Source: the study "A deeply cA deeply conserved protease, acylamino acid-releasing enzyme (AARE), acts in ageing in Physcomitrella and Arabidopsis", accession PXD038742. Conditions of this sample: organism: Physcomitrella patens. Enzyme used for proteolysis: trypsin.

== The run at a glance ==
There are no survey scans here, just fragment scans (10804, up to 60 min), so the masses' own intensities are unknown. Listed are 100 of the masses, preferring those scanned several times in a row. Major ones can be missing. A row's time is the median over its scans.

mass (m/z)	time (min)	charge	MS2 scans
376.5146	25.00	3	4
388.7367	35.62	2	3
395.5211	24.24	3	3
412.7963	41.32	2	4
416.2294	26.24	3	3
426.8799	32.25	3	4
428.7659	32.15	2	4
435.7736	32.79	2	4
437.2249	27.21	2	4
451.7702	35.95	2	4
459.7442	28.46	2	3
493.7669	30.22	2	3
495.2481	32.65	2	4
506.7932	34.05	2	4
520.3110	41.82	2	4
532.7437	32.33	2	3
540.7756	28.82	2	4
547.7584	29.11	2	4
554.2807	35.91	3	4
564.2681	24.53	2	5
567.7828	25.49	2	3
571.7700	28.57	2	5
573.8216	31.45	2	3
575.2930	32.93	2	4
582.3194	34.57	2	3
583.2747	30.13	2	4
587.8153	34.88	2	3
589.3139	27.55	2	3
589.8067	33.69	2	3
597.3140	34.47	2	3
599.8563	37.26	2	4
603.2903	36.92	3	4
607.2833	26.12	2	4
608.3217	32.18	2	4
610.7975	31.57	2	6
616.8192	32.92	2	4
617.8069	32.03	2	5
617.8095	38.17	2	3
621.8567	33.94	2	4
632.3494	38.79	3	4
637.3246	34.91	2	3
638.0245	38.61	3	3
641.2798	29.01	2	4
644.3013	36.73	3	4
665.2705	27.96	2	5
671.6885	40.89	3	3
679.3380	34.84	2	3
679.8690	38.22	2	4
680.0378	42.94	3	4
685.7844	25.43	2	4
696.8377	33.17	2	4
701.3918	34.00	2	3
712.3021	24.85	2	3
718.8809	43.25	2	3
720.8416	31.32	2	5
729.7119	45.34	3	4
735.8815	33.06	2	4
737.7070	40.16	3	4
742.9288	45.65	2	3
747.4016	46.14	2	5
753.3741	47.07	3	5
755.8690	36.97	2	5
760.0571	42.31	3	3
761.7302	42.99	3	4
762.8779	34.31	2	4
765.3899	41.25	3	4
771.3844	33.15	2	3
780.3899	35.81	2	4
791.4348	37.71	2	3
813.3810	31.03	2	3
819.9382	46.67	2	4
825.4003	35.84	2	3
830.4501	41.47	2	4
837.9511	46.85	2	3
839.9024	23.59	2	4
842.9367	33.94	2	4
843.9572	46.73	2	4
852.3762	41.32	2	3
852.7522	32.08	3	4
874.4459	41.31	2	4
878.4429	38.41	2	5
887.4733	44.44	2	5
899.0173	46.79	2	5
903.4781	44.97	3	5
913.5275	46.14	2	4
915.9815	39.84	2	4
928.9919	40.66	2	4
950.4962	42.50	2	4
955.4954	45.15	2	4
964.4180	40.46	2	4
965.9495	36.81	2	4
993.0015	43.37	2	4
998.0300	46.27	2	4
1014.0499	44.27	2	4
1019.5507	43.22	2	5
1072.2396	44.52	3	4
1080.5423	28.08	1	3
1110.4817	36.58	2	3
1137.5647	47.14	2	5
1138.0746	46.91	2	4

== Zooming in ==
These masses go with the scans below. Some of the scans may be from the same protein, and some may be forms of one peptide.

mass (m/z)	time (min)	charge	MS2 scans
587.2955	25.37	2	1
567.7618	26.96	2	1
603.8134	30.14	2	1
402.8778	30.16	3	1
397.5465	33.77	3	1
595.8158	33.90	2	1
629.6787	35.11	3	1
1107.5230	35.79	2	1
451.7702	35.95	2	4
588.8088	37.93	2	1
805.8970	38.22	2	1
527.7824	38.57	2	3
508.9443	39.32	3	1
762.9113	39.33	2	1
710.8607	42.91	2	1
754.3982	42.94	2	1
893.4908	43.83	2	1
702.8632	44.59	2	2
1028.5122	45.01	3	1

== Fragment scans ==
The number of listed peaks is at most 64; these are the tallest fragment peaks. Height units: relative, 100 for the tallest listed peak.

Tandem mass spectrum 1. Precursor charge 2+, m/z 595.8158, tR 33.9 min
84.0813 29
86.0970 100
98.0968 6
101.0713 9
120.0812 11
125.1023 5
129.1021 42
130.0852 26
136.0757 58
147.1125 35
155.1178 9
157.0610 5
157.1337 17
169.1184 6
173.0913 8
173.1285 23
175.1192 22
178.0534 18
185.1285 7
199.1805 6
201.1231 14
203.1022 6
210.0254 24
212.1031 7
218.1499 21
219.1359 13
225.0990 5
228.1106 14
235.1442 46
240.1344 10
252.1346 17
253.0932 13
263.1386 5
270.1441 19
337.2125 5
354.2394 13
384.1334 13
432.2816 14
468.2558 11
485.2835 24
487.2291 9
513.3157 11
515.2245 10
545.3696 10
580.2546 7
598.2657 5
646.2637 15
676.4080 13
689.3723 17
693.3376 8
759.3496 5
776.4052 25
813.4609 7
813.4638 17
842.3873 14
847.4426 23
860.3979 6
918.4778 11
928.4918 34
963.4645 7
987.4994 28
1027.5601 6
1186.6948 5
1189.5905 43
Top candidate: YVDHMITLAK
Match probability: 0.99
Identified fragments:
84.08 imm(K-NH3)
86.10 imm(L/I)
129.10 y1-H2O
130.09 y1-NH3
136.08 imm(Y)
147.11 y1
157.13 internal-LA-CO
185.13 internal-LA
201.12 y2-NH3
218.15 y2
225.10 internal-DH-CO
235.14 a2
253.09 internal-DH
263.14 b2
384.13 internal-DHM
432.28 y4
487.23 a4
515.22 b4
545.37 y5
646.26 b5
676.41 y6
759.35 b6
813.46 y7
842.39 b7-H2O
860.40 b7
928.49 y8
1027.56 y9

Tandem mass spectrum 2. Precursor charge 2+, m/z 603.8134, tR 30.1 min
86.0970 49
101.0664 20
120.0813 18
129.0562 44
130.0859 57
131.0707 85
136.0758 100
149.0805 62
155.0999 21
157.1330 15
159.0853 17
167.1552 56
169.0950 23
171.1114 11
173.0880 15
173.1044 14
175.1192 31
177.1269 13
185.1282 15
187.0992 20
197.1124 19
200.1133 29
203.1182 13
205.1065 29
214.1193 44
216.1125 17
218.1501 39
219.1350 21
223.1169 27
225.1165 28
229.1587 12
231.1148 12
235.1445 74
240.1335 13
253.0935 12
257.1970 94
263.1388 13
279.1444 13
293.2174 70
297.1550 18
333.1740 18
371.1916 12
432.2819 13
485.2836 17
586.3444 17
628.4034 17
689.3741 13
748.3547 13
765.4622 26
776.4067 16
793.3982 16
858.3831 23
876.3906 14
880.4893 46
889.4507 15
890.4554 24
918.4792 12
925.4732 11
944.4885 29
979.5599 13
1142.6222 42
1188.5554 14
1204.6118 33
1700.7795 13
Compared with scan 1, this peptide measures about 16.00 Da heavier. Shared peaks include scan 1's b2, y2 and y4. Shifted by that mass: scan 1's b7 to 876.39, y8 to 944.49.
Top candidate: YVDHM(ox)ITLAK
Match probability: 0.90
Identified fragments:
86.10 imm(L/I)
130.09 y1-NH3
136.08 imm(Y)
218.15 y2
235.14 a2
263.14 b2
432.28 y4
628.40 y6-CH4SO
765.46 y7-CH4SO
858.38 b7-H2O
876.39 b7
880.49 y8-CH4SO
925.47 b8-CH4SO
944.49 y8
979.56 y9-CH4SO

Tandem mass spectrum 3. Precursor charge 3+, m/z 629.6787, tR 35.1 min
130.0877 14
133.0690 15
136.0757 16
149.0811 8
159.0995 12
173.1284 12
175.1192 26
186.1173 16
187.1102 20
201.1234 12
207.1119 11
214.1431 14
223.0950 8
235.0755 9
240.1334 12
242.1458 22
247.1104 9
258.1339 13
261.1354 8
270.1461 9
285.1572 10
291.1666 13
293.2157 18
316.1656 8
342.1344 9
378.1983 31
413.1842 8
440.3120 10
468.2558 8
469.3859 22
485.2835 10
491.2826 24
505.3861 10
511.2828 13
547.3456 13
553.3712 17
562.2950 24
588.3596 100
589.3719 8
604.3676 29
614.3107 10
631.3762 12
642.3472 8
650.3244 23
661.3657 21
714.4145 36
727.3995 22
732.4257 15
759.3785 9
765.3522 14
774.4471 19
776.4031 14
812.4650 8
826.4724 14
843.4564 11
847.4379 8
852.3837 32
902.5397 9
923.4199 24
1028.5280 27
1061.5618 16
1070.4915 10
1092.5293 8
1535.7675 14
Top candidate: LAGEKDLVSNQQLLSGSK
Match probability: 0.99
Identified fragments:
130.09 y1-NH3
291.17 y3
378.20 y4
491.28 y5
604.37 y6
614.31 b6
714.41 y7-H2O
727.40 b7
732.43 y7
826.47 b8
843.46 y8-NH3
1061.56 y10

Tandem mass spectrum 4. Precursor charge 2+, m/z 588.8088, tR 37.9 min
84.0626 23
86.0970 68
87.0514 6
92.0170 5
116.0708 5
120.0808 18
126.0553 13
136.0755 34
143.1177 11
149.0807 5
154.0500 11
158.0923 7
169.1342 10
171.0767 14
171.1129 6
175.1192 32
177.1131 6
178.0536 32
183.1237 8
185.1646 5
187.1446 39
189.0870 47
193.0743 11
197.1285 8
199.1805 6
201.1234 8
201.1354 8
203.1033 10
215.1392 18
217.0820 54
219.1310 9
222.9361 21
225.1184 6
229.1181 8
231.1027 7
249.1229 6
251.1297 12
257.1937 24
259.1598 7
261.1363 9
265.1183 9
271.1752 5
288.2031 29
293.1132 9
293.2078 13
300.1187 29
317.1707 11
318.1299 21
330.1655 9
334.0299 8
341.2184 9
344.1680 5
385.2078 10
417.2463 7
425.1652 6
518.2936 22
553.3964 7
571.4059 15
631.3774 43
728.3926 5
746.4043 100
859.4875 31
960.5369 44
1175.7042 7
Top candidate: SETIDLTELR
Match probability: 0.99
Identified fragments:
86.10 imm(L/I)
158.09 y1-NH3
175.12 y1
187.14 internal-TI-CO
189.09 a2
197.13 internal-TI-H2O
201.12 internal-ID-CO
215.14 internal-TI
217.08 b2
229.12 internal-ID
271.18 y2-NH3
288.20 y2
300.12 b3-H2O
318.13 b3
330.17 internal-TID
417.25 y3
518.29 y4
631.38 y5
728.39 y6-H2O
746.40 y6
859.49 y7
960.54 y8

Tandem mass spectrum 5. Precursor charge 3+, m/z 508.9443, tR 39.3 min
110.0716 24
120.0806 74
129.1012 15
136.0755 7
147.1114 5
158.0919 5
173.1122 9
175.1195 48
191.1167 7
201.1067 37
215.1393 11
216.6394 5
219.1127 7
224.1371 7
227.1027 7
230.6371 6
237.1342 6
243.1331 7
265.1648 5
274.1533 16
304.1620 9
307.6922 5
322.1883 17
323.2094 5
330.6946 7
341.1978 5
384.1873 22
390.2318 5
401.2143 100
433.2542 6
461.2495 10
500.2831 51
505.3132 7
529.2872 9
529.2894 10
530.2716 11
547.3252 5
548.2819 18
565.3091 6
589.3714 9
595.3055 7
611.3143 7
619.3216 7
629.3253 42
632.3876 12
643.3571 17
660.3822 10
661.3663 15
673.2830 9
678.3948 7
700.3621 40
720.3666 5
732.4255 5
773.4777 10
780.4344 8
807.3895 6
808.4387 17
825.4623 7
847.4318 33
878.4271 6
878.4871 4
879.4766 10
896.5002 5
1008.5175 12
Top candidate: QLVHSLFAEVPER
Match probability: 0.99
Identified fragments:
110.07 imm(H)
120.08 imm(F)
158.09 y1-NH3
175.12 y1
191.12 internal-FA-CO
219.11 internal-FA
224.14 b2-H2O
227.10 internal-PE
230.64 b4-H2O²⁺
237.13 internal-VH
274.15 b5-H2O²⁺
304.16 y2
323.21 b3-H2O
330.69 b6-H2O²⁺
384.19 y3-NH3
401.21 y3
461.25 b4-NH3
500.28 y4
548.28 b5-NH3
565.31 b5
611.31 y5-H2O
629.33 y5
660.38 b6-H2O
661.37 b6-NH3
678.39 b6
700.36 y6
808.44 b7-NH3
825.46 b7
847.43 y7
878.49 b8-H2O
879.48 b8-NH3
896.50 b8
1008.52 b9-NH3

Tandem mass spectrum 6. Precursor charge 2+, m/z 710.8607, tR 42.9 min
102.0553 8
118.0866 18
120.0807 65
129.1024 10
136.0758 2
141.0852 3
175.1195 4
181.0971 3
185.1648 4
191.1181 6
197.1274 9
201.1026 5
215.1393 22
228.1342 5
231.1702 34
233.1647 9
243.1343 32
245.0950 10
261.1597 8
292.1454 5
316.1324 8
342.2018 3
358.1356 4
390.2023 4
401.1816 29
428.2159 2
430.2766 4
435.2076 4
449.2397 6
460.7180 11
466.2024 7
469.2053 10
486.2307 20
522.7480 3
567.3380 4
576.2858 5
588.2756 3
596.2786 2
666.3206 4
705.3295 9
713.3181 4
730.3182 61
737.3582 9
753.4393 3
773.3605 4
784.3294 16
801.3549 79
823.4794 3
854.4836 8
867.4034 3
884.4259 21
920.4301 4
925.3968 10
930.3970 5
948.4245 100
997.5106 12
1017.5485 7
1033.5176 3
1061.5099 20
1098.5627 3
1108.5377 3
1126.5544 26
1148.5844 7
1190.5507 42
Top candidate: KGDNAPM(ox)AFIELV
Match probability: 0.99
Identified fragments:
102.06 imm(E)
118.09 y1
120.08 imm(F)
215.14 internal-IE-CO
231.17 y2
233.16 internal-FI-CO
243.13 internal-IE
245.10 internal-PM(ox)
261.16 internal-FI
292.15 b6²⁺
316.13 internal-APM(ox)
342.20 y3-H2O
358.14 internal-GDNA
390.20 internal-FIE
401.18 b8²⁺
466.20 b9-NH3²⁺
469.21 b5-NH3
486.23 b5
522.75 b10-NH3²⁺
576.29 internal-PM(ox)AFI
666.32 b7-CH4SO
705.33 internal-PM(ox)AFIE
730.32 b7
737.36 b8-CH4SO
773.36 a8
784.33 b8-NH3
801.35 b8
884.43 b9-CH4SO
920.43 a9
948.42 b9
997.51 b10-CH4SO
1033.52 a10
1061.51 b10
1126.55 b11-CH4SO
1190.55 b11
Likely interfering peptide: AGVEAENLAEMYTSVHAAIR, charge 3, m/z 711.35; its peaks: y1 175.12, b3 228.13, b5 428.22, y4 430.28, y5 567.34, y7 753.44, y8 854.48, y9 1017.55, y10 1148.58

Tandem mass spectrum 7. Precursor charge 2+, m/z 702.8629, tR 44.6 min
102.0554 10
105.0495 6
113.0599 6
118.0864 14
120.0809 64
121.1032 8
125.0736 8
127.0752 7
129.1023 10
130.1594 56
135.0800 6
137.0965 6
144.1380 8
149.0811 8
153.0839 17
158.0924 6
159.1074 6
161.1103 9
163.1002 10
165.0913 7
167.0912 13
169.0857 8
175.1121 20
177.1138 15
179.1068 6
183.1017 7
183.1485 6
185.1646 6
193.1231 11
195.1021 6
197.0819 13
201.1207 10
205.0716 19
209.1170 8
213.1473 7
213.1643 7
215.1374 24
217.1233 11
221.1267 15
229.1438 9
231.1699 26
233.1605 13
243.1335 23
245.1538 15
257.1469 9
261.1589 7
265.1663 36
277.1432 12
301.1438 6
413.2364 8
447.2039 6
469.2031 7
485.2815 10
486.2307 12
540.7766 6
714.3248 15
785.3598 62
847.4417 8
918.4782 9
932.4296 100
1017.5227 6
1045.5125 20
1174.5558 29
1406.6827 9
Relative to scan 6, this peptide measures about 16.00 Da lighter. The peaks in common include that scan's b5, y1 and y2. Shifted by that mass: that scan's b7 to 714.32, b8 to 785.36, b9 to 932.43, b10 to 1045.51, b11 to 1174.56.
Top candidate: KGDNAPMAFIELV
Match probability: 0.99
Identified fragments:
102.06 imm(E)
118.09 y1
120.08 imm(F)
231.17 y2
447.20 internal-PMAF
469.20 b5-NH3
486.23 b5
714.32 b7
785.36 b8
932.43 b9
1017.52 a10
1045.51 b10
1174.56 b11

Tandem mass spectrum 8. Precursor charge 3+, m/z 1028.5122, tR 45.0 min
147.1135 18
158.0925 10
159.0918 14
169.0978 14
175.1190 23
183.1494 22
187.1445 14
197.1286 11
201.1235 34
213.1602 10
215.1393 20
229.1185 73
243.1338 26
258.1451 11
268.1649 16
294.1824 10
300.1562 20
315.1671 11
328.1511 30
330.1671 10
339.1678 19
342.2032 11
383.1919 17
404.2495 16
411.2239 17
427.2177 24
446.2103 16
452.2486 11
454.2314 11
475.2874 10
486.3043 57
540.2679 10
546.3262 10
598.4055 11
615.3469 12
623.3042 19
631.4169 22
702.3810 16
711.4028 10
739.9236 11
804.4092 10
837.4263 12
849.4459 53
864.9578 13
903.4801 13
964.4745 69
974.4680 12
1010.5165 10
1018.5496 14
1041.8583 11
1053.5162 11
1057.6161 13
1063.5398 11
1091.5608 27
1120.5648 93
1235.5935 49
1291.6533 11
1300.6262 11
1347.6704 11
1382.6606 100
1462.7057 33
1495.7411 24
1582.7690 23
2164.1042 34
Top candidate: unassigned
A peptide near this m/z would explain some peaks: DLAGSNPLEGVVGSNPLGDAQSTVEEAASGIK, charge 3, m/z 1028.18; its peaks: y1 147.11, b2 229.12, b3 300.16, y4 404.25, y5 475.29, y6 546.33, y8 804.41, y9 903.48, b11 1053.52, y11 1091.56, y15 1462.71

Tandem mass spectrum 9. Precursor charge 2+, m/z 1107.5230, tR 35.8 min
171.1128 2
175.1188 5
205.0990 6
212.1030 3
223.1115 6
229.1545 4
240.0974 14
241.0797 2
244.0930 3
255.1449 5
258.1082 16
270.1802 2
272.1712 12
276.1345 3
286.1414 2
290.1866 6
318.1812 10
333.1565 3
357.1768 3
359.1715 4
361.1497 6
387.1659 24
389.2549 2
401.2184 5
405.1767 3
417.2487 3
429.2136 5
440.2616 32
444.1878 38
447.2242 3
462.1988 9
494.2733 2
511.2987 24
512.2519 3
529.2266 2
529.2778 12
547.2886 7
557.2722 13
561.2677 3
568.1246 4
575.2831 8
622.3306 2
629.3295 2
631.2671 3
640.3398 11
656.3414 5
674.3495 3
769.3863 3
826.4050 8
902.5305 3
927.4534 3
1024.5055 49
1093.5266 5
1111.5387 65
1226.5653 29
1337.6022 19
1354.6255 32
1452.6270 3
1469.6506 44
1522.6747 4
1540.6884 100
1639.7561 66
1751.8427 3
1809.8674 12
Top candidate: EQFGIVADQDSPTGEEAPAPR
Match probability: 0.99
Identified fragments:
171.11 internal-GI
175.12 y1
205.10 internal-FG
240.10 b2-H2O
241.08 b2-NH3
244.09 internal-DQ
255.14 y2-NH3
258.11 b2
270.18 internal-GIV
272.17 y2
276.13 internal-QF
286.14 internal-VAD
318.18 internal-FGI
333.16 internal-QFG
387.17 b3-H2O
405.18 b3
417.25 internal-FGIV
440.26 y4
444.19 b4-H2O
462.20 b4
494.27 y5-NH3
511.30 y5
547.29 a5
557.27 b5-H2O
575.28 b5
622.33 y6-H2O
640.34 y6
656.34 b6-H2O
674.35 b6
769.39 y7
826.41 y8
927.45 y9
1024.51 y10
1093.53 y11-H2O
1111.54 y11
1226.57 y12
1337.60 y13-NH3
1354.63 y13
1452.63 y14-NH3
1469.65 y14
1522.67 y15-H2O
1540.69 y15
1639.76 y16
1809.87 y18

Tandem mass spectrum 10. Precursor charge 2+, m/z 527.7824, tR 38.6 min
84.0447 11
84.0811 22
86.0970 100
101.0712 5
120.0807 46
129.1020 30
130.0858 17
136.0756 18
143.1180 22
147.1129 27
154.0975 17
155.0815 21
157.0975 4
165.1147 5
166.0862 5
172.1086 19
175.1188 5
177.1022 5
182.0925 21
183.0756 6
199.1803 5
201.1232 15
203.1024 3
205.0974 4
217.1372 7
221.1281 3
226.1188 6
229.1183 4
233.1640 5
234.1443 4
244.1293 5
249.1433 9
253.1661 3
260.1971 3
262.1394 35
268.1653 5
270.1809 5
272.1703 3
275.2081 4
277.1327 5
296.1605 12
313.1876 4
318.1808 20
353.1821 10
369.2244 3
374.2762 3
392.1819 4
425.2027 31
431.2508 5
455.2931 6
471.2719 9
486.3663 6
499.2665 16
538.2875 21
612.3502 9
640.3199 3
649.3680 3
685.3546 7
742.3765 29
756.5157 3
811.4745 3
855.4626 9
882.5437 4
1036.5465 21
Top candidate: QALGFLYDK
Match probability: 0.99
Identified fragments:
84.04 imm(Q-NH3)
84.08 imm(K-NH3)
86.10 imm(L/I)
101.07 a1
120.08 imm(F)
129.10 y1-H2O
130.09 y1-NH3
136.08 imm(Y)
147.11 y1
172.11 a2
177.10 internal-GF-CO
182.09 b2-H2O
183.08 b2-NH3
205.10 internal-GF
244.13 y2-H2O
262.14 y2
296.16 b3-NH3
313.19 b3
318.18 internal-LGF
353.18 b4-NH3
392.18 internal-LYD
425.20 y3
499.27 b5-H2O
538.29 y4
612.35 b6-H2O
685.35 y5
742.38 y6
855.46 y7

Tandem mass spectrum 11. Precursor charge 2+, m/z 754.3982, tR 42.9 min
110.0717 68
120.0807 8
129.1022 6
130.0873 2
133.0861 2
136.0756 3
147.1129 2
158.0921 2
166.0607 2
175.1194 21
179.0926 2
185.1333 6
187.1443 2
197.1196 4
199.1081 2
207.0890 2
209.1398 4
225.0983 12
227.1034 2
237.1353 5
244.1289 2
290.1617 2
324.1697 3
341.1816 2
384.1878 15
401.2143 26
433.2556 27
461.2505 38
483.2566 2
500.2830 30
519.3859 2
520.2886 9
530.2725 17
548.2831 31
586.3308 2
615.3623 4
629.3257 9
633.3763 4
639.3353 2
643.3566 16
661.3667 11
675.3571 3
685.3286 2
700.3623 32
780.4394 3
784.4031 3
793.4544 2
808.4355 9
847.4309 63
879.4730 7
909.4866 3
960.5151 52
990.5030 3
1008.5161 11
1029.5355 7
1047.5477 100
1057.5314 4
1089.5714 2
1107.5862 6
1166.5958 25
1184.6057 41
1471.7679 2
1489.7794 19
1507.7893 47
Compared with scan 5, the neutral mass is about 17.03 Da lighter. Shared peaks include scan 5's y1, y3, y4, y5, y6 and y7. Shifted by that mass: that scan's b5 to 548.28, b6 to 661.37, b7 to 808.44, b8 to 879.47.
Top candidate: (pyro)-QLVHSLFAEVPER
Match probability: 0.99
Identified fragments:
110.07 imm(H)
120.08 imm(F)
158.09 y1-NH3
175.12 y1
199.11 internal-PE-CO
207.09 internal-HS-H2O
209.14 internal-VH-CO
225.10 internal-HS
227.10 internal-PE
237.14 internal-VH
324.17 internal-VHS
384.19 y3-NH3
401.21 y3
433.26 a4
461.25 b4
483.26 y4-NH3
500.28 y4
520.29 a5
530.27 b5-H2O
548.28 b5
629.33 y5
633.38 a6
643.36 b6-H2O
661.37 b6
700.36 y6
780.44 a7
808.44 b7
847.43 y7
879.47 b8
960.52 y8
990.50 b9-H2O
1008.52 b9
1029.54 y9-H2O
1047.55 y9
1089.57 b10-H2O
1107.59 b10
1166.60 y10-H2O
1184.61 y10
1507.79 precursor

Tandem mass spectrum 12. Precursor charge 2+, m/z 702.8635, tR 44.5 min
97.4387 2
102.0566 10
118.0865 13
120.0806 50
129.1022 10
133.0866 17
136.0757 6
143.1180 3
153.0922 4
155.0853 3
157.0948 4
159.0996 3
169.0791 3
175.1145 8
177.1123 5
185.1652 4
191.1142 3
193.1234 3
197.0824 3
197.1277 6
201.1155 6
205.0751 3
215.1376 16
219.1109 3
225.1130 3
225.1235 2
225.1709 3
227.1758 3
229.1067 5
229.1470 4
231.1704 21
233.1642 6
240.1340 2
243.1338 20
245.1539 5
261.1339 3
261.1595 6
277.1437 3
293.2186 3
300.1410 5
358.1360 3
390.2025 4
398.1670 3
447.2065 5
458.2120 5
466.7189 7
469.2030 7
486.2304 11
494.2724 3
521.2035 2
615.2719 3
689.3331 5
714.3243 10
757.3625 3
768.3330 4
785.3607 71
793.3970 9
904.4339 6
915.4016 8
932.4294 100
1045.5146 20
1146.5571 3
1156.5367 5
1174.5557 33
The same precursor as scan 7 and at about the same time. Recurring here: scan 7's b5, b7, b8, b9, b10, b11, y1 and y2.
Top candidate: KGDNAPMAFIELV
Match probability: 0.99
Identified fragments:
102.06 imm(E)
118.09 y1
120.08 imm(F)
215.14 internal-IE-CO
219.11 internal-AF
225.12 internal-IE-H2O
231.17 y2
233.16 internal-FI-CO
243.13 internal-IE
261.16 internal-FI
358.14 internal-GDNA
390.20 internal-FIE
398.17 b4-NH3
447.21 internal-PMAF
466.72 b9²⁺
469.20 b5-NH3
486.23 b5
689.33 internal-PMAFIE
714.32 b7
757.36 a8
768.33 b8-NH3
785.36 b8
904.43 a9
915.40 b9-NH3
932.43 b9
1045.51 b10
1146.56 a11
1156.54 b11-H2O
1174.56 b11

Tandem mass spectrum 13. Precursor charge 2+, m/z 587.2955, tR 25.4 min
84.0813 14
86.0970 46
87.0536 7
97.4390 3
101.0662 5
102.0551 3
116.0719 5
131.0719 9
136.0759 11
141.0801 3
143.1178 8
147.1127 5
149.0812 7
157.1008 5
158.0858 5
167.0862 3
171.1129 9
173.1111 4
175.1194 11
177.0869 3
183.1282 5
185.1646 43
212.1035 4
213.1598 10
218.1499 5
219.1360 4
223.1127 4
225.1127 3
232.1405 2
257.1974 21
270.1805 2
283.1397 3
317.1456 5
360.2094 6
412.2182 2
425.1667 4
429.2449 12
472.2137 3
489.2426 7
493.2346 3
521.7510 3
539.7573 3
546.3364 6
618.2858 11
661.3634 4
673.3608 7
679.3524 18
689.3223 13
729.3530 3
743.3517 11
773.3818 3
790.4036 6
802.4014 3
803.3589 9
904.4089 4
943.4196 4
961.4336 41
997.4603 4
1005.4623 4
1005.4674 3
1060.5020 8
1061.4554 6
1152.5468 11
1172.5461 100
Top candidate: IVGTNAEENAR
Match probability: 0.99
Identified fragments:
86.10 imm(L/I)
102.06 imm(E)
175.12 y1
185.16 a2
213.16 b2
270.18 b3
472.21 y4-NH3
489.24 y4
521.75 y10-H2O²⁺
618.29 y5
689.32 y6
803.36 y7
904.41 y8
943.42 y9-H2O
961.43 y9
1060.50 y10

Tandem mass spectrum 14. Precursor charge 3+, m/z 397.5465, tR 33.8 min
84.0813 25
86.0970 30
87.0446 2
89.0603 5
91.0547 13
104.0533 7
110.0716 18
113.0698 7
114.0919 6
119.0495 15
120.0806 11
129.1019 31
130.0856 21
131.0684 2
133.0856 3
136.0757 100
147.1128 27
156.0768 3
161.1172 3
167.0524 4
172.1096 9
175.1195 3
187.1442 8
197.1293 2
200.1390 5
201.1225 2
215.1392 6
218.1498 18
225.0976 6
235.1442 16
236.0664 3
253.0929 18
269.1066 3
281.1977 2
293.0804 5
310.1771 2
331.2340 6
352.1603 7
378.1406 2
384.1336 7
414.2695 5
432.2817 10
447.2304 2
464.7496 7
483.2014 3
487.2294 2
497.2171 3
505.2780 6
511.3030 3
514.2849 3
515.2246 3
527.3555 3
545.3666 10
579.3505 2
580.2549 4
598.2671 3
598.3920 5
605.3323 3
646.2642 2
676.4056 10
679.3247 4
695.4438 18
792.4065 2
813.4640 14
The same neutral mass as scan 1, in a different charge state and at about the same time. Recurring here: that scan's b4, b5, y1, y2, y4, y5, y6 and y7.
Top candidate: YVDHMITLAK
Match probability: 0.99
Identified fragments:
84.08 imm(K-NH3)
86.10 imm(L/I)
104.05 imm(M)
110.07 imm(H)
129.10 y1-H2O
130.09 y1-NH3
136.08 imm(Y)
147.11 y1
187.14 internal-IT-CO
197.13 internal-IT-H2O
200.14 y2-H2O
201.12 y2-NH3
215.14 internal-IT
218.15 y2
225.10 internal-DH-CO
235.14 a2
253.09 internal-DH
269.11 internal-HM
331.23 y3
352.16 internal-VDH
384.13 internal-DHM
414.27 y4-H2O
432.28 y4
464.75 y8²⁺
483.20 internal-VDHM
487.23 a4
497.22 b4-H2O
505.28 y9-H2O²⁺
514.28 y9²⁺
515.22 b4
527.36 y5-H2O
545.37 y5
646.26 b5
676.41 y6
813.46 y7

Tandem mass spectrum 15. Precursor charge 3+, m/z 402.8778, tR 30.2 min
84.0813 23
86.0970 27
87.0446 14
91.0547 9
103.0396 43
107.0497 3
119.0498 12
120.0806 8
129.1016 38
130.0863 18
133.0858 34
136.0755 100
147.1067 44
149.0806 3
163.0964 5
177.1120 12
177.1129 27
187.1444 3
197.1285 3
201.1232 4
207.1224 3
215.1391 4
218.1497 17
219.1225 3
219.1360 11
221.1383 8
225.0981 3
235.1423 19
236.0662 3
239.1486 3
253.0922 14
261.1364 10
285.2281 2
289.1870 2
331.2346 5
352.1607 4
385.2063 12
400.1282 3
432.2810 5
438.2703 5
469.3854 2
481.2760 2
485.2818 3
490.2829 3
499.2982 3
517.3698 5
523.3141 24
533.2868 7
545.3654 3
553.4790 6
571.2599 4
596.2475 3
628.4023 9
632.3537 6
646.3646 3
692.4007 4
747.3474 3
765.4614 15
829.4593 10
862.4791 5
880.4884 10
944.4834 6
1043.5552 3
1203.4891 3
The same neutral mass as scan 2, at another charge and at about the same time. The peaks in common include that scan's y2, y4 and y8.
Top candidate: YVDHM(ox)ITLAK
Match probability: 0.99
Identified fragments:
84.08 imm(K-NH3)
86.10 imm(L/I)
129.10 y1-H2O
130.09 y1-NH3
136.08 imm(Y)
201.12 y2-NH3
218.15 y2
235.14 a2
331.23 y3
352.16 internal-VDH
400.13 internal-DHM(ox)
432.28 y4
545.37 y5
628.40 y6-CH4SO
692.40 y6
765.46 y7-CH4SO
829.46 y7
880.49 y8-CH4SO
944.48 y8
1043.56 y9

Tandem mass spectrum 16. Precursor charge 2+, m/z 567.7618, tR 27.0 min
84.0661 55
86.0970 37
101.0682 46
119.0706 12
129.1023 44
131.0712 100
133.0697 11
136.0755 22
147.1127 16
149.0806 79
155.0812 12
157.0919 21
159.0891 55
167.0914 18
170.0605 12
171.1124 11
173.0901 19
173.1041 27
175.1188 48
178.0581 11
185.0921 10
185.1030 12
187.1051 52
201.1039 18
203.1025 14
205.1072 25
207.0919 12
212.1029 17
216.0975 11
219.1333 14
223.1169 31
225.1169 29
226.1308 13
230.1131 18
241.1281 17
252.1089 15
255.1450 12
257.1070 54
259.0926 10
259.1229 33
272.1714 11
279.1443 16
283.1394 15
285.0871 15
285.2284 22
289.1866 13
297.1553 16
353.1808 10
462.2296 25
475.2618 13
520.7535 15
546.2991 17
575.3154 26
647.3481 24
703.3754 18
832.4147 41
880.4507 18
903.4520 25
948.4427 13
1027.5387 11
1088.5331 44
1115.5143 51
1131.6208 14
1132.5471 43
Top candidate: WDGETAAGTAR
Match probability: 0.90
Identified fragments:
159.09 imm(W)
175.12 y1
475.26 y5
546.30 y6
647.35 y7
948.44 y10

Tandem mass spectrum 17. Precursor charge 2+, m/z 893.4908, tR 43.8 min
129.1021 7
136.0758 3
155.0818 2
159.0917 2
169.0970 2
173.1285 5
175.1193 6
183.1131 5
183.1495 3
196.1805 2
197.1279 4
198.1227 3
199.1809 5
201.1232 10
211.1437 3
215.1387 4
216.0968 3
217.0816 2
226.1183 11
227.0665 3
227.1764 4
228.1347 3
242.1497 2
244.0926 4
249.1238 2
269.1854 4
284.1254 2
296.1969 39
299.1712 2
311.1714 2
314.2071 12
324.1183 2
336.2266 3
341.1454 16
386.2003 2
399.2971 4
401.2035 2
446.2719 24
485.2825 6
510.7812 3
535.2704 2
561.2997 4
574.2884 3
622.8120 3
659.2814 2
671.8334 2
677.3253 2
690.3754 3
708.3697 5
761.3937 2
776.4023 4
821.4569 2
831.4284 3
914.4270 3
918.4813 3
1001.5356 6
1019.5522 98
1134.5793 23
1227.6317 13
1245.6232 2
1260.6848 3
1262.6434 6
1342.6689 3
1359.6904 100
Top candidate: LSIIPQDPTLFDGTIR
Match probability: 0.99
Identified fragments:
173.13 a2
175.12 y1
183.11 b2-H2O
183.15 internal-IP-CO
197.13 internal-TL-H2O
198.12 internal-PQ-CO
199.18 internal-II-CO
201.12 b2
211.14 internal-IP
215.14 internal-TL
216.10 internal-QD-CO
226.12 internal-PQ
227.18 internal-II
244.09 internal-QD
296.20 b3-H2O
314.21 b3
341.15 internal-PQD
446.27 y4
561.30 y5
574.29 internal-PTLFD
622.81 y11-H2O²⁺
671.83 y12-NH3²⁺
708.37 y6
821.46 y7
1001.54 y9-H2O
1019.55 y9
1134.58 y10
1262.64 y11
1342.67 y12-NH3
1359.69 y12

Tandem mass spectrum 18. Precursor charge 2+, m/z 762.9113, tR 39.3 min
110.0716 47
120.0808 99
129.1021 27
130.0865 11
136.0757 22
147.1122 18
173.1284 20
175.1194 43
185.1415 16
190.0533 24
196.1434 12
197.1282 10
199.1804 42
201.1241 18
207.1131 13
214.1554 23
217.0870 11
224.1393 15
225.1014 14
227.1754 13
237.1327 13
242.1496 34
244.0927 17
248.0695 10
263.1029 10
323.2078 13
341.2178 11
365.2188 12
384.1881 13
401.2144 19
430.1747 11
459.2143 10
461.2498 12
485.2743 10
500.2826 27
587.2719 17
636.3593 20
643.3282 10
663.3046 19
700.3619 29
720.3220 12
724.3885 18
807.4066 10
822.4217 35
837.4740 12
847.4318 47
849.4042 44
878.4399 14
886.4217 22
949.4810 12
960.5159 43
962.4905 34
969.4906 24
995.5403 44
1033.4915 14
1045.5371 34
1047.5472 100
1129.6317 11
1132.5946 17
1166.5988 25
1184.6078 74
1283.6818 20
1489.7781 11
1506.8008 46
The same neutral mass as scan 5, at another charge and at about the same time. Shared peaks include scan 5's y1, y3, y4, y6 and y7.
Top candidate: QLVHSLFAEVPER
Match probability: 0.99
Identified fragments:
110.07 imm(H)
120.08 imm(F)
173.13 internal-SL-CO
175.12 y1
197.13 internal-VP
201.12 internal-SL
214.16 a2
224.14 b2-H2O
237.13 internal-VH
242.15 b2
323.21 b3-H2O
341.22 b3
384.19 y3-NH3
401.21 y3
461.25 b4-NH3
500.28 y4
700.36 y6
847.43 y7
960.52 y8
1047.55 y9
1166.60 y10-H2O
1184.61 y10
1283.68 y11

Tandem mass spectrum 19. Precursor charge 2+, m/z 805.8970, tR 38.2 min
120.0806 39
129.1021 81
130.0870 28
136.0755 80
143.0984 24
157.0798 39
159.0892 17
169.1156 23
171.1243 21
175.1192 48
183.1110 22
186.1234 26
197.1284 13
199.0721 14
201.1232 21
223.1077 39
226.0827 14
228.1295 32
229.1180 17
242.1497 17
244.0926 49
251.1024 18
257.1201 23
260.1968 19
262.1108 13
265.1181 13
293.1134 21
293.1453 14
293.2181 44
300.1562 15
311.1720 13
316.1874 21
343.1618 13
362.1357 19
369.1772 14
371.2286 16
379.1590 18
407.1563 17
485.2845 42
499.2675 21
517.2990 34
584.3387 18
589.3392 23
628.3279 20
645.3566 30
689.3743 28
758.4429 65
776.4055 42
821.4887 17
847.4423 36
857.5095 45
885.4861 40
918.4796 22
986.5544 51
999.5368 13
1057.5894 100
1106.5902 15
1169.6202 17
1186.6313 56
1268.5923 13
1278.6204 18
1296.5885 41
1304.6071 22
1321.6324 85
Top candidate: SSSYEAEVLQQELK
Match probability: 0.99
Identified fragments:
129.10 y1-H2O
130.09 y1-NH3
136.08 imm(Y)
244.09 b3-H2O
260.20 y2
300.16 internal-AEV
371.23 y3-H2O
407.16 b4-H2O
517.30 y4
628.33 y5-NH3
645.36 y5
758.44 y6
857.51 y7
986.55 y8
1057.59 y9
1186.63 y10

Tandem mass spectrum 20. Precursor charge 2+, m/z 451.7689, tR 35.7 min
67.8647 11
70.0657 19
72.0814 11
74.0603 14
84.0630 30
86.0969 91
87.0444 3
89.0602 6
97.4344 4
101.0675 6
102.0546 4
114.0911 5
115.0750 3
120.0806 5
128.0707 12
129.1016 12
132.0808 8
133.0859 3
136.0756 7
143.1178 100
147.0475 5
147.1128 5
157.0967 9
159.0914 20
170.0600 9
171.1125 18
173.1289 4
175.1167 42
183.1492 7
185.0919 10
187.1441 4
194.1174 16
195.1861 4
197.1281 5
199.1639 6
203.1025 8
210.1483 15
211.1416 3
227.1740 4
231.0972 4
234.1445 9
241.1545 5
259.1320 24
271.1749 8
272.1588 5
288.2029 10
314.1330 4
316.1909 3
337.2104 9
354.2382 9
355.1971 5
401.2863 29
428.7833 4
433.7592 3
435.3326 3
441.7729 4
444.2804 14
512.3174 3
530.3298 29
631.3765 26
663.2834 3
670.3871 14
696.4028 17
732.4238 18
Top candidate: GLTTEILR
Match probability: 0.99
Identified fragments:
74.06 imm(T)
86.10 imm(L/I)
102.05 imm(E)
143.12 a2
171.11 b2
175.12 y1
185.09 internal-TT-H2O
203.10 internal-TT
227.17 internal-IL
231.10 internal-TE
271.17 y2-NH3
272.16 b3
288.20 y2
316.19 y5²⁺
355.20 b4-H2O
401.29 y3
512.32 y4-H2O
530.33 y4
631.38 y5
732.42 y6

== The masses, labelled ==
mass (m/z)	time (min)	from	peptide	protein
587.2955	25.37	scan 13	IVGTNAEENAR	Eukaryotic translation initiation factor 5B (A0A2K1KQE7)
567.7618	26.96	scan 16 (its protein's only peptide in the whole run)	WDGETAAGTAR	Conditional loss-of-growth 1 (A0A2K1IFS7) (rests on one peptide)
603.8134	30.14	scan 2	YVDHM(ox)ITLAK	Large ribosomal subunit protein bL17c (A0A2K1JN78)
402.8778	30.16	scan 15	YVDHM(ox)ITLAK	Large ribosomal subunit protein bL17c (A0A2K1JN78)
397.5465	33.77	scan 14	YVDHMITLAK	Large ribosomal subunit protein bL17c (A0A2K1JN78)
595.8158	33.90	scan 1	YVDHMITLAK	Large ribosomal subunit protein bL17c (A0A2K1JN78)
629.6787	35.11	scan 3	LAGEKDLVSNQQLLSGSK	MADS2
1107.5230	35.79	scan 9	EQFGIVADQDSPTGEEAPAPR	Eukaryotic translation initiation factor 5B (A0A2K1KQE7)
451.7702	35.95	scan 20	GLTTEILR	Large ribosomal subunit protein bL17c (A0A2K1JN78)
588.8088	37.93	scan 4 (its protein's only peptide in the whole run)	SETIDLTELR	DNA-directed RNA polymerase subunit beta (A0A2K1KJQ6) (rests on one peptide)
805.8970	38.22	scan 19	SSSYEAEVLQQELK	MADS2
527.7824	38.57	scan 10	QALGFLYDK	Large ribosomal subunit protein bL17c (A0A2K1JN78)
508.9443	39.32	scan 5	QLVHSLFAEVPER	Large ribosomal subunit protein bL17c (A0A2K1JN78)
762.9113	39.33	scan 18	QLVHSLFAEVPER	Large ribosomal subunit protein bL17c (A0A2K1JN78)
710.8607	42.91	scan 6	KGDNAPM(ox)AFIELV	Large ribosomal subunit protein bL17c (A0A2K1JN78)
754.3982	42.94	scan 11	(pyro)-QLVHSLFAEVPER	Large ribosomal subunit protein bL17c (A0A2K1JN78)
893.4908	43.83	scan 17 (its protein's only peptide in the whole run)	LSIIPQDPTLFDGTIR	Uncharacterized protein (A0A2K1J3F4) (rests on one peptide)
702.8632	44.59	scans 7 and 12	KGDNAPMAFIELV	Large ribosomal subunit protein bL17c (A0A2K1JN78)
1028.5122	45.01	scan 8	no label	-

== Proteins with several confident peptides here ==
- Scans 1, 2, 5, 6, 7, 10, 11, 12, 14, 15, 18 and 20: 5 peptides of Large ribosomal subunit protein bL17c (PHYPA_017687, A0A2K1JN78, Physcomitrium patens). These scans cover residues 119-126, 143-152, 161-182 and 200-212 of its 212 residues.
- Scans 3 and 19: 2 peptides of Putative MADS-domain transcription factor (MADS2, A9STY7, Physcomitrium patens). These scans cover residues 117-148 of its 417 residues.
- Scans 9 and 13: 2 peptides of Eukaryotic translation initiation factor 5B (LOC112280811, A0A2K1KQE7, Physcomitrium patens). These scans cover residues 660-680 and 1398-1408 of its 1458 residues.